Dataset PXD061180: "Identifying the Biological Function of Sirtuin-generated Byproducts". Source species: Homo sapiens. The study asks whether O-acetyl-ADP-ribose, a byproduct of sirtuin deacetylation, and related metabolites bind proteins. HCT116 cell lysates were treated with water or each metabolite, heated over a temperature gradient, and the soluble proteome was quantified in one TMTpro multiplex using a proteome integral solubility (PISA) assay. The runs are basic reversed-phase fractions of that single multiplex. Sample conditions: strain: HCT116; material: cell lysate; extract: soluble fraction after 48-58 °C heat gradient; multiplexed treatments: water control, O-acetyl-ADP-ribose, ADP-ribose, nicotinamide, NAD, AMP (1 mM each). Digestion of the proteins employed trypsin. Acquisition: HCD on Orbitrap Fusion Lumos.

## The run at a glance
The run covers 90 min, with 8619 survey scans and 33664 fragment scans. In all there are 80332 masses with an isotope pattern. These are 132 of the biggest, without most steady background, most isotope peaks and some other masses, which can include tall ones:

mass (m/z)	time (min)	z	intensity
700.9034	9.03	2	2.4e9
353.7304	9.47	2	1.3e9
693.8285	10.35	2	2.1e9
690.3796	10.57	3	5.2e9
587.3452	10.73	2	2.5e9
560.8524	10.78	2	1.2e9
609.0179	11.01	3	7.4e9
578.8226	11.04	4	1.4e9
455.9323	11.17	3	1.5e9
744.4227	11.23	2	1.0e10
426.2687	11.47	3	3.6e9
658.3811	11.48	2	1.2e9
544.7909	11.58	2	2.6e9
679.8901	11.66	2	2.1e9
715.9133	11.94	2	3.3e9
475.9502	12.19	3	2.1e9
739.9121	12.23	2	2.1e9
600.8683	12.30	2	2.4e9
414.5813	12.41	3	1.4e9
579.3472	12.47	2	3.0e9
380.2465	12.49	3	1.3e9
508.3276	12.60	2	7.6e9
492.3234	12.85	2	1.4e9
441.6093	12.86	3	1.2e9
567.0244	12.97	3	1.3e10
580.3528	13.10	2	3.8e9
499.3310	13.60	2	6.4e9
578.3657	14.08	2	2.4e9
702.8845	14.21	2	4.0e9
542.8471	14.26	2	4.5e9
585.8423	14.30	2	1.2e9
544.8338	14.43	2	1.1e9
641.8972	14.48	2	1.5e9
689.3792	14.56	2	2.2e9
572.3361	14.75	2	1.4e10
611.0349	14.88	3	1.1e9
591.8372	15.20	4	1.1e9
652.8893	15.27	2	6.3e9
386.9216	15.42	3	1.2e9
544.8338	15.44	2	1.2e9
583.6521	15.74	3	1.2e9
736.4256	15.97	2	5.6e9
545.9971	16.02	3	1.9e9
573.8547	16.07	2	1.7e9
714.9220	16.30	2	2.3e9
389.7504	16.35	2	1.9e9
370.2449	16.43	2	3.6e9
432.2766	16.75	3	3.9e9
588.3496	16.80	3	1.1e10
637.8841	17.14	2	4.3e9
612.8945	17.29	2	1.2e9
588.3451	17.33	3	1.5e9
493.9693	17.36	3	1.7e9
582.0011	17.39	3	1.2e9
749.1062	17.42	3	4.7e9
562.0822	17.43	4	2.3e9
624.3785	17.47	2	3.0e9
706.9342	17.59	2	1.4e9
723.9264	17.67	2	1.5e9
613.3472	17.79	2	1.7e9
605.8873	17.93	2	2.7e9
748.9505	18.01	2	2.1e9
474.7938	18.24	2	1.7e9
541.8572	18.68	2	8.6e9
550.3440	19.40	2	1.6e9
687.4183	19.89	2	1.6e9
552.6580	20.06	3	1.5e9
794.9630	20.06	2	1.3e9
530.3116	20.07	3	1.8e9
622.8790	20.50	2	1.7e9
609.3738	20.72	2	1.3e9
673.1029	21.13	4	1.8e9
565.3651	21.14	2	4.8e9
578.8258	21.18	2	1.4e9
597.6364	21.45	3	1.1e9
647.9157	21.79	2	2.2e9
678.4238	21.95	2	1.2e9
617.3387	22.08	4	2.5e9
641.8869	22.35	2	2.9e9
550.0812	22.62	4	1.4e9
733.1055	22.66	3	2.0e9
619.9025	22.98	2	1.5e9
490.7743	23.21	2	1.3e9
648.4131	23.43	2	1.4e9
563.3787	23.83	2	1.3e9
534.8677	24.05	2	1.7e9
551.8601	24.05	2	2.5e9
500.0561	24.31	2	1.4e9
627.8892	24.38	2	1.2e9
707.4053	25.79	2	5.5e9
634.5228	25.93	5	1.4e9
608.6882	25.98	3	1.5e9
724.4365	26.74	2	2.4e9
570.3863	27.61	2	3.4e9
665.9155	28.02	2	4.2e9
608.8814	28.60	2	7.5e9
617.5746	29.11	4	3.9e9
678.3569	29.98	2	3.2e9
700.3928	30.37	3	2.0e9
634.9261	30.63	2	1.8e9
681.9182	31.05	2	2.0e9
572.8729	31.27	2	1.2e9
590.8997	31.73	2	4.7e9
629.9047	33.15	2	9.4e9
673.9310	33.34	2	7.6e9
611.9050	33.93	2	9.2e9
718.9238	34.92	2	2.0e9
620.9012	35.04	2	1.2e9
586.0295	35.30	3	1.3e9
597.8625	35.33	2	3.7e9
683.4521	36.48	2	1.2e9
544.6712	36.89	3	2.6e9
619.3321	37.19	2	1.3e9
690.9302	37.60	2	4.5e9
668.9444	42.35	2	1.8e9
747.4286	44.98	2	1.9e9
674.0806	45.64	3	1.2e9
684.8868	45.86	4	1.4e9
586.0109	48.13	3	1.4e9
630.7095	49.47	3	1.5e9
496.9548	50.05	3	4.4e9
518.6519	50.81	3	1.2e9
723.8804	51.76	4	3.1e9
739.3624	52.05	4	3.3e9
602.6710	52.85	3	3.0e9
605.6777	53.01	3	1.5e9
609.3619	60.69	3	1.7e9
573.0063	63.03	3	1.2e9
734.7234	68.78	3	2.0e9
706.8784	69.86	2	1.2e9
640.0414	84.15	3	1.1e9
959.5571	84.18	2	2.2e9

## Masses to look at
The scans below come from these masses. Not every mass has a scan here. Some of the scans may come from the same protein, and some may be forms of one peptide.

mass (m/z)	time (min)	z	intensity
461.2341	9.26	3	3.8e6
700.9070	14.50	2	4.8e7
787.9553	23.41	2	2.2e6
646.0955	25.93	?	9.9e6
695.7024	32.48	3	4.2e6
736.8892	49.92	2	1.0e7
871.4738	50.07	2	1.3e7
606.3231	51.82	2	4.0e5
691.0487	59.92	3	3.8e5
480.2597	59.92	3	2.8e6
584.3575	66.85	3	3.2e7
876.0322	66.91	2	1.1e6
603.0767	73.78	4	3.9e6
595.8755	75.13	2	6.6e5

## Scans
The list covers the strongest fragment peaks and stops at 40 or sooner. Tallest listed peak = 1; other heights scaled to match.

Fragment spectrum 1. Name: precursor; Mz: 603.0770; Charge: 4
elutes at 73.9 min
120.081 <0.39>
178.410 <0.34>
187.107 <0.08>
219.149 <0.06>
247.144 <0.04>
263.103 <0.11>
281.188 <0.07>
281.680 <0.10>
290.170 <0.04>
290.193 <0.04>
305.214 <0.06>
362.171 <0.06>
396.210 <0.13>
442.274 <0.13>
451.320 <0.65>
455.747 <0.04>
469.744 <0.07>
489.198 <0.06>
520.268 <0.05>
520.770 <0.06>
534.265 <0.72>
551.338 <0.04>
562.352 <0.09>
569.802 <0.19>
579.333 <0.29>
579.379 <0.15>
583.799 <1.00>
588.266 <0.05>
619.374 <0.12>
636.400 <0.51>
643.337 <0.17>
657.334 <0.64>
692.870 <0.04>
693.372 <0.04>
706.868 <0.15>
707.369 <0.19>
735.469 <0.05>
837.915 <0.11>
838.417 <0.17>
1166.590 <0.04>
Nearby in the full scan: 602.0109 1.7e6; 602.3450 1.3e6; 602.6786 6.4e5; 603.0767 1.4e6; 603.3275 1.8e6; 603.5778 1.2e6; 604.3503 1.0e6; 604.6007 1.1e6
Matched peaks:
451.320 → y1 +K(tmtpro)
579.379 → y2 +Q
290.193 → y2(2+)
636.400 → y3 +G
735.469 → y4 +V
442.274 → b1 +(tmtpro)-H
579.333 → b2 +H
290.170 → b2(2+)
396.210 → b4(2+) +PD
469.744 → b5(2+) +F
534.265 → b6(2+) +E
1166.590 → b7 +V
583.799 → b7(2+)
657.334 → b8(2+) +F
706.868 → b9(2+) +V
837.915 → b11(2+) +FD
562.352 → y2-NH3
281.680 → y2-NH3(2+)
619.374 → y3-NH3
551.338 → a2
219.149 → int(VF-CO)
247.144 → int(VF)
263.103 → int(DF)
362.171 → int(VFD)
489.198 → int(PDFE)
588.266 → int(PDFEV)
120.081 → F immonium
305.214 → cleaved tag
707.369 → b9(2+) isotope
838.417 → b11(2+) isotope
Leading candidate: (tmtpro)-HHPDFEVFVFDVGQK(tmtpro) (secure)

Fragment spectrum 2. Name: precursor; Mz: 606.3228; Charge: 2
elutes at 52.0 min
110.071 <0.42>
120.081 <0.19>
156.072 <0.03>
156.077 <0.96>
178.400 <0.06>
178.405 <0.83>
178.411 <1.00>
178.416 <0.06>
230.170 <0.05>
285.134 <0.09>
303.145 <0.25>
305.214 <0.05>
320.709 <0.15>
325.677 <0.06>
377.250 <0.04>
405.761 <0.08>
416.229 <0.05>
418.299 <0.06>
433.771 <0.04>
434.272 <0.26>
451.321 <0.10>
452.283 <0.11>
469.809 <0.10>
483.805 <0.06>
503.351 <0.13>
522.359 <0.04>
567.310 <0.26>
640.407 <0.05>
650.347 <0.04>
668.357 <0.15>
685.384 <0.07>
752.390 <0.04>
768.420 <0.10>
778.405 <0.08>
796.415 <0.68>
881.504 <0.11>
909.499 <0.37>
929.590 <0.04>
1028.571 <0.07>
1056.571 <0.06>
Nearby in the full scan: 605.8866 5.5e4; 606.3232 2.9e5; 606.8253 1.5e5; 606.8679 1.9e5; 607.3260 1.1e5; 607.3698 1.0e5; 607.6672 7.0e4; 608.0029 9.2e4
Matched peaks:
156.077 → y1 +H
303.145 → y2 +F
416.229 → y3 +L
452.283 → b1 +(tmtpro)-F
567.310 → b2 +D
668.357 → b3 +T
796.415 → b4 +Q
909.499 → b5 +L
1056.571 → b6 +F
285.134 → y2-H2O
650.347 → b3-H2O
778.405 → b4-H2O
768.420 → a4
881.504 → a5
1028.571 → a6
110.071 → H immonium
120.081 → F immonium
305.214 → cleaved tag
Leading candidate: (tmtpro)-FDTQLFH (secure)

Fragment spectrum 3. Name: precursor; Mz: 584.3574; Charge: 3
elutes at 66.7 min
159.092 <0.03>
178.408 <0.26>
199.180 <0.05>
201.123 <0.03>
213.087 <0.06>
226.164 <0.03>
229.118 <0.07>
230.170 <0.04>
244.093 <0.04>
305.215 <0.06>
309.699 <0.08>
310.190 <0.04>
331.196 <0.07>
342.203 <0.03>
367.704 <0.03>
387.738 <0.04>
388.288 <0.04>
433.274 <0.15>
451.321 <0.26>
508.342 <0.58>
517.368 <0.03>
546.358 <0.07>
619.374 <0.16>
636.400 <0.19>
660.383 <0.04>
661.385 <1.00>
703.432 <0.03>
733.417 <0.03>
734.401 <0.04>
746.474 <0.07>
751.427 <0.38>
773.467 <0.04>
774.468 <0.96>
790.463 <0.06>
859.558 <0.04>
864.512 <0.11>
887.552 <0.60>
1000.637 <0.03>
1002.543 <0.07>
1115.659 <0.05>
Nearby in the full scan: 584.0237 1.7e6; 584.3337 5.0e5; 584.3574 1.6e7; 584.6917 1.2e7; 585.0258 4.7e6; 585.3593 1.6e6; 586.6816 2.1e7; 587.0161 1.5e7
Matched peaks:
451.321 → y1 +K(tmtpro)
226.164 → y1(2+)
508.342 → y2 +G
636.400 → y3 +Q
751.427 → y4 +D
864.512 → y5 +I
433.274 → b1 +(tmtpro)-Q
546.358 → b2 +L
661.385 → b3 +D
774.468 → b4 +I
887.552 → b5 +L
1000.637 → b6 +I
1115.659 → b7 +D
619.374 → y3-NH3
310.190 → y3-NH3(2+)
733.417 → y4-H2O
734.401 → y4-NH3
367.704 → y4-NH3(2+)
746.474 → a4
859.558 → a5
201.123 → int(LD-CO)
229.118 → int(LD)
244.093 → int(DQ)
342.203 → int(LDI)
305.215 → cleaved tag
Leading candidate: (tmtpro)-QLDILIDQGK(tmtpro) (secure)

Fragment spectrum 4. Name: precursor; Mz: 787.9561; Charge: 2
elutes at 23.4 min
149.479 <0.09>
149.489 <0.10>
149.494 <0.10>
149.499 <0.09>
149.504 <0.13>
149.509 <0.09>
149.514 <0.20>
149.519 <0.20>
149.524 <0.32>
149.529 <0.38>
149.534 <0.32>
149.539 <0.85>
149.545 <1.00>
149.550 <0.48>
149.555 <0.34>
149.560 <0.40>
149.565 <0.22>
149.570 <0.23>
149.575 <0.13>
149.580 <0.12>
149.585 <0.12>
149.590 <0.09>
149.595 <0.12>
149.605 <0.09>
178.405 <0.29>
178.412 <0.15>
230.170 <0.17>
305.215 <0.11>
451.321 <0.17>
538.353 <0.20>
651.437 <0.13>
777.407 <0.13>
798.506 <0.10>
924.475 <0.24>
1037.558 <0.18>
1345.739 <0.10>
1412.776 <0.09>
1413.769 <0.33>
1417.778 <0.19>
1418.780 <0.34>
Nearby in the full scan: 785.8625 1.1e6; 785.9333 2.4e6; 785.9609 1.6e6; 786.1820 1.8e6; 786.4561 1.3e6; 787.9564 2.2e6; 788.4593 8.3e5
Matched peaks:
451.321 → y1 +K(tmtpro)
538.353 → y2 +S
651.437 → y3 +I
798.506 → y4 +F
777.407 → b4
924.475 → b5 +F
1037.558 → b6 +I
305.215 → cleaved tag
Leading candidate: (tmtpro)-TEQNFISK(tmtpro) (favoured)

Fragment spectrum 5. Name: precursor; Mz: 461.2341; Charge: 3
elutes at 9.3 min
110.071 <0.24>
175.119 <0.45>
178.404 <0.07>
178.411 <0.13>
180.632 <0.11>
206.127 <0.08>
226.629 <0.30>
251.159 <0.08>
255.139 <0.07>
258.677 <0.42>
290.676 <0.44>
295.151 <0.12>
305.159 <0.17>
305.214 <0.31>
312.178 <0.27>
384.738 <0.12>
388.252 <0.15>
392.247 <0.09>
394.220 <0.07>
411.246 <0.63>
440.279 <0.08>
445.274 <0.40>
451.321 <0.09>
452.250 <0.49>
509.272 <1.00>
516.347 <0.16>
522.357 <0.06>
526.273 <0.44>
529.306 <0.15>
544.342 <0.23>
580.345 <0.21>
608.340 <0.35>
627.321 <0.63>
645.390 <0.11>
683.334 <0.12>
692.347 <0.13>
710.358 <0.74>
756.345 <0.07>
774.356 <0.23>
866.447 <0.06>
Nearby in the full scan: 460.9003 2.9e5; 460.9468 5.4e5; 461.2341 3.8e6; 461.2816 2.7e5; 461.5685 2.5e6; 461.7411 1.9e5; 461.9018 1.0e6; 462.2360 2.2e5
Matched peaks:
175.119 → y1 +R
312.178 → y2 +H
411.246 → y3 +V
206.127 → y3(2+)
526.273 → y4 +D
627.321 → y5 +T
774.356 → y6 +M(ox)
452.250 → b1 +(tmtpro)-M(ox)
509.272 → b2 +G
608.340 → b3 +V
295.151 → y2-NH3
394.220 → y3-NH3
305.159 → y5-H2O(2+)
710.358 → y6-CH4SO
756.345 → y6-H2O
866.447 → y8-CH4SO
445.274 → b2-CH4SO
544.342 → b3-CH4SO
580.345 → a3
110.071 → H immonium
305.214 → cleaved tag
Leading candidate: (tmtpro)-M(ox)GVM(ox)TDVHR (secure)

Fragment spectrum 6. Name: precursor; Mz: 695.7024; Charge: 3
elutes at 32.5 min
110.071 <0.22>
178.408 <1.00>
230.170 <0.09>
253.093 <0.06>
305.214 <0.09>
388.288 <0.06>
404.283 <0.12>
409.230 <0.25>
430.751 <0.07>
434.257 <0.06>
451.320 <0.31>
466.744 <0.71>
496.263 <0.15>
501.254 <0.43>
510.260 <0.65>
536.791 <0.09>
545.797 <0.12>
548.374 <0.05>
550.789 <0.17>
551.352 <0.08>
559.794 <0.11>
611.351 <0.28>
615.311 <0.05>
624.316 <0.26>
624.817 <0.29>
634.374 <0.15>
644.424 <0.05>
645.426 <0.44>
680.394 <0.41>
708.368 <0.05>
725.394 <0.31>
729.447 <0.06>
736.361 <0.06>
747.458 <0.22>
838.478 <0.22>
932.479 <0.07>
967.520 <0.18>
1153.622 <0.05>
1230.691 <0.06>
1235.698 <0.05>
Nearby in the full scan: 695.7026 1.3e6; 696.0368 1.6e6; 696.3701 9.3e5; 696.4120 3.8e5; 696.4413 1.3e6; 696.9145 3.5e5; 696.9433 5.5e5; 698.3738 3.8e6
Matched peaks:
451.320 → y1 +K(tmtpro)
611.351 → y2 +C(cam)
725.394 → y3 +N
838.478 → y4 +L
967.520 → y5 +E
1153.622 → y7 +SV
404.283 → b1 +(tmtpro)-V
551.352 → b2 +F
680.394 → b3 +E
409.230 → b4(2+) +H
932.479 → b5 +D
466.744 → b5(2+)
510.260 → b6(2+) +S
559.794 → b7(2+) +V
624.316 → b8(2+) +E
708.368 → y3-NH3
501.254 → b6-H2O(2+)
550.789 → b7-H2O(2+)
615.311 → b8-H2O(2+)
253.093 → int(HD)
110.071 → H immonium
305.214 → cleaved tag
624.817 → b8(2+) isotope
Leading candidate: (tmtpro)-VFEHDSVELNC(cam)K(tmtpro) (secure)

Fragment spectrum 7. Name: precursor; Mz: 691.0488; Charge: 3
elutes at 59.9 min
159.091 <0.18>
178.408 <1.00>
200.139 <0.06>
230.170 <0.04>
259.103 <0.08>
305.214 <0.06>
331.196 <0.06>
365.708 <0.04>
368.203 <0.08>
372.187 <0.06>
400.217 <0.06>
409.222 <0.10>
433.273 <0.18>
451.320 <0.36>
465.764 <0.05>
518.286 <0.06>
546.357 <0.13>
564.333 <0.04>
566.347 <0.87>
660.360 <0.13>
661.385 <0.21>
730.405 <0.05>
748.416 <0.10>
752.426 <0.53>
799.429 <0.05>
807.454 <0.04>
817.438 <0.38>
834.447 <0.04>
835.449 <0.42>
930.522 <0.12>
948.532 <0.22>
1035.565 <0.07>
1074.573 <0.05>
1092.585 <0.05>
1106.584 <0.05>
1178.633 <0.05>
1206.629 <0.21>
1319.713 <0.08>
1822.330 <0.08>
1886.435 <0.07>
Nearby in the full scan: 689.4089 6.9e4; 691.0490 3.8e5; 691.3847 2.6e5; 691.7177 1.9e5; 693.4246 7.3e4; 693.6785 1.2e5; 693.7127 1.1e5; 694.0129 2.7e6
Matched peaks:
451.320 → y1 +K(tmtpro)
566.347 → y2 +D
752.426 → y3 +W
433.273 → b1 +(tmtpro)-Q
546.357 → b2 +I
661.385 → b3 +N(deam)
748.416 → b4 +S
835.449 → b5 +S
948.532 → b6 +I
1035.565 → b7 +S
1092.585 → b8 +G
1206.629 → b9 +N
1319.713 → b10 +L
368.203 → y3-NH3(2+)
1106.584 → y7-NH3
730.405 → b4-H2O
817.438 → b5-H2O
930.522 → b6-H2O
1074.573 → b8-H2O
807.454 → a5
1178.633 → a9
259.103 → int(SGN)
372.187 → int(ISGN)
159.091 → W immonium
305.214 → cleaved tag
Leading candidate: (tmtpro)-QIN(deam)SSISGNLWDK(tmtpro) (secure)

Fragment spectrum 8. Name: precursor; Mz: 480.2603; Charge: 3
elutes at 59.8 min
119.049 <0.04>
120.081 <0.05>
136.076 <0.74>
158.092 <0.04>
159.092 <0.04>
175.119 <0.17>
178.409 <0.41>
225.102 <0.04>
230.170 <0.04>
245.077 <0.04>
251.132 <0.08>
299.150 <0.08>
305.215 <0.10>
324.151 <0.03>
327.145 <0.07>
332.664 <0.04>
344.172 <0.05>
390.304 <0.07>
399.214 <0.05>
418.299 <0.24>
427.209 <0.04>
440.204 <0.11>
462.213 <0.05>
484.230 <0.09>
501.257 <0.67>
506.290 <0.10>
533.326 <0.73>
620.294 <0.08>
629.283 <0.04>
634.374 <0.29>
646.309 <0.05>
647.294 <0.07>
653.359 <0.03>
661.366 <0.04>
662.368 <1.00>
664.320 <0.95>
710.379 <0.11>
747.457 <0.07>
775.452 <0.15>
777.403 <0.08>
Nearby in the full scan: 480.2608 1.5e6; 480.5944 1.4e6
Matched peaks:
175.119 → y1 +R
501.257 → y4 +GT(-h2o)W
251.132 → y4(2+)
664.320 → y5 +Y
332.664 → y5(2+)
777.403 → y6 +L
418.299 → b1 +(tmtpro)-L
533.326 → b2 +D
662.368 → b3 +E
775.452 → b4 +L
158.092 → y1-NH3
344.172 → y2-NH3
427.209 → y3-NH3
484.230 → y4-NH3
646.309 → y5-H2O
647.294 → y5-NH3
324.151 → y5-NH3(2+)
390.304 → a1
634.374 → a3
747.457 → a4
245.077 → int(DE)
327.145 → int(GT(-h2o)W)
136.076 → Y immonium
159.092 → W immonium
305.215 → cleaved tag
Leading candidate: (tmtpro)-LDELYGT(-h2o)WR (probable)

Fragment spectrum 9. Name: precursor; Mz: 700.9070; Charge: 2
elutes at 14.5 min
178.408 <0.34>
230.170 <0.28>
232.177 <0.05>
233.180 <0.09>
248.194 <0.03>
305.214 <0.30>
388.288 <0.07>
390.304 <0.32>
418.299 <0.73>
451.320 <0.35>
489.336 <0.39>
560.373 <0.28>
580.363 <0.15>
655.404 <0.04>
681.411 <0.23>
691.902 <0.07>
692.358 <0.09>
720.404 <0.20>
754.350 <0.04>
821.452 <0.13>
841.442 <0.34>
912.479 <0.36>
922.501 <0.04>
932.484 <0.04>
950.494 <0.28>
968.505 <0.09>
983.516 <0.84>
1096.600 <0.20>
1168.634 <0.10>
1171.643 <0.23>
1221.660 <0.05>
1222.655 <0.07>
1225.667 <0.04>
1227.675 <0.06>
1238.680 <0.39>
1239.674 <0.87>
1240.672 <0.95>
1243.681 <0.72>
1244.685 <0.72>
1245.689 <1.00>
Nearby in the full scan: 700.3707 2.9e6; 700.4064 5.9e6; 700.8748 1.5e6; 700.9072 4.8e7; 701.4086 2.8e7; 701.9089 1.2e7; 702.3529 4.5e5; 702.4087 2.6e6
Matched peaks:
451.320 → y1 +K(tmtpro)
580.363 → y2 +E
681.411 → y3 +T
841.442 → y4 +C(cam)
912.479 → y5 +A
983.516 → y6 +A
418.299 → b1 +(tmtpro)-I
489.336 → b2 +A
560.373 → b3 +A
720.404 → b4 +C(cam)
821.452 → b5 +T
950.494 → b6 +E
932.484 → b6-H2O
390.304 → a1
922.501 → a6
691.902 → prec-H2O(2+)
305.214 → cleaved tag
Leading candidate: (tmtpro)-IAAC(cam)TEK(tmtpro) (secure)

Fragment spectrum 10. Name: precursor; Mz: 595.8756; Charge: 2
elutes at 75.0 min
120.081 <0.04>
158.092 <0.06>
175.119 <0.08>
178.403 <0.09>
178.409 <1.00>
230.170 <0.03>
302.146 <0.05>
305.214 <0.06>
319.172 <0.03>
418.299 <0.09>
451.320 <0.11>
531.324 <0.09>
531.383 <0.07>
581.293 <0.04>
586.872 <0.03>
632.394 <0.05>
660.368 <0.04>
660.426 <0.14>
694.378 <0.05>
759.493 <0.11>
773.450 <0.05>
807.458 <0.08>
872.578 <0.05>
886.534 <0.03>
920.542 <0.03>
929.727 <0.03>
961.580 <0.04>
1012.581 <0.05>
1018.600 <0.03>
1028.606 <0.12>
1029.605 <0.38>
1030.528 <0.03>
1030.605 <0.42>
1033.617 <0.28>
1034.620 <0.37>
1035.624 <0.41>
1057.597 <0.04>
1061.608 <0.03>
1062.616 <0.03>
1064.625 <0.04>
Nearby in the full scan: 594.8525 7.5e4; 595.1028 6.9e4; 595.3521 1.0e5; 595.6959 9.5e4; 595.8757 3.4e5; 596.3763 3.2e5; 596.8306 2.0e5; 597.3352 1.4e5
Matched peaks:
175.119 → y1 +R
319.172 → y3 +SG
531.324 → y5 +VL
660.368 → y6 +E
773.450 → y7 +L
418.299 → b1 +(tmtpro)-L
531.383 → b2 +L
660.426 → b3 +E
759.493 → b4 +V
872.578 → b5 +L
158.092 → y1-NH3
302.146 → y3-NH3
586.872 → prec-H2O(2+)
305.214 → cleaved tag
Leading candidate: (tmtpro)-LLEVLSGR (secure)

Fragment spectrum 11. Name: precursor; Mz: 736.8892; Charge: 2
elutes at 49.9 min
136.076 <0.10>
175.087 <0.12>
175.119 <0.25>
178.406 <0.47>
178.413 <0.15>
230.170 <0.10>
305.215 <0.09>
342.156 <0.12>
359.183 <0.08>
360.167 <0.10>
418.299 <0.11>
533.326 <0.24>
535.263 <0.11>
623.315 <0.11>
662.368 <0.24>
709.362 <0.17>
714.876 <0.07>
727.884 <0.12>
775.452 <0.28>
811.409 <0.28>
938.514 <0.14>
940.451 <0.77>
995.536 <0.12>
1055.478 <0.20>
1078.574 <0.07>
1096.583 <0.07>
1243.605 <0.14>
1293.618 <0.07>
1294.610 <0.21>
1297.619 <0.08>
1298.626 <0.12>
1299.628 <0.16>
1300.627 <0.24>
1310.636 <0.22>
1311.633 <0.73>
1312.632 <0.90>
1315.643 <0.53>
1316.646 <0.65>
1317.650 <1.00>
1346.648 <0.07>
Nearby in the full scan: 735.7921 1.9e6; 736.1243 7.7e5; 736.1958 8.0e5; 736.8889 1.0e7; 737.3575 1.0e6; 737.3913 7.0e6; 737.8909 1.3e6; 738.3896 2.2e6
Relative to scan 8, this peptide measures about 34.00 Da heavier. Recurring here: scan 8's b1, b2, b3, b4 and y1. Shifted by that mass: that scan's y4 to 535.263, y6 to 811.409.
Matched peaks:
175.119 → y1 +R
535.263 → y4 +GTW(ox)
811.409 → y6 +LY
940.451 → y7 +E
1055.478 → y8 +D
418.299 → b1 +(tmtpro)-L
533.326 → b2 +D
662.368 → b3 +E
775.452 → b4 +L
938.514 → b5 +Y
995.536 → b6 +G
1096.583 → b7 +T
359.183 → y2-H2O
360.167 → y2-NH3
1078.574 → b7-H2O
727.884 → prec-H2O(2+)
136.076 → Y immonium
305.215 → cleaved tag
Leading candidate: (tmtpro)-LDELYGTW(ox)R (probable)

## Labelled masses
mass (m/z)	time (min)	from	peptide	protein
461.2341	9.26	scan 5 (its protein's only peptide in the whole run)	(tmtpro)-M(ox)GVM(ox)TDVHR	NSMCE1 (rests on one peptide)
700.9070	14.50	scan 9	(tmtpro)-IAAC(cam)TEK(tmtpro)	ESD
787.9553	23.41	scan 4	(tmtpro)-TEQNFISK(tmtpro) (uncertain)	ESD, if the peptide is right
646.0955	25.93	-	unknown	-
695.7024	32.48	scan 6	(tmtpro)-VFEHDSVELNC(cam)K(tmtpro)	ESD
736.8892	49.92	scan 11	(tmtpro)-LDELYGTW(ox)R	RPL4
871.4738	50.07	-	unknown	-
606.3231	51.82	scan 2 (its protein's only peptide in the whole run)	(tmtpro)-FDTQLFH	RAB9A (rests on one peptide)
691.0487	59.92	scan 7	(tmtpro)-QIN(deam)SSISGNLWDK(tmtpro)	CTBS
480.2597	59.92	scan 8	(tmtpro)-LDELYGT(-h2o)WR	RPL4
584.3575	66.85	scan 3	(tmtpro)-QLDILIDQGK(tmtpro)	ESD
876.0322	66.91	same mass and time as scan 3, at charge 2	(tmtpro)-QLDILIDQGK(tmtpro)	ESD
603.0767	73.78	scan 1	(tmtpro)-HHPDFEVFVFDVGQK(tmtpro)	CTBS
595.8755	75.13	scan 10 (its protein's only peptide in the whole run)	(tmtpro)-LLEVLSGR	CLMN (rests on one peptide)

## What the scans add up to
- Scans 1 and 7: 2 peptides of Di-N-acetylchitobiase (CTBS, Q01459). These scans cover residues 54-68 and 297-309 of its 385 residues.
- Scans 3, 6 and 9: 3 peptides of S-formylglutathione hydrolase (ESD, P10768). These scans cover residues 18-29, 215-224 and 240-246 of its 282 residues. Scan 4 may belong here too.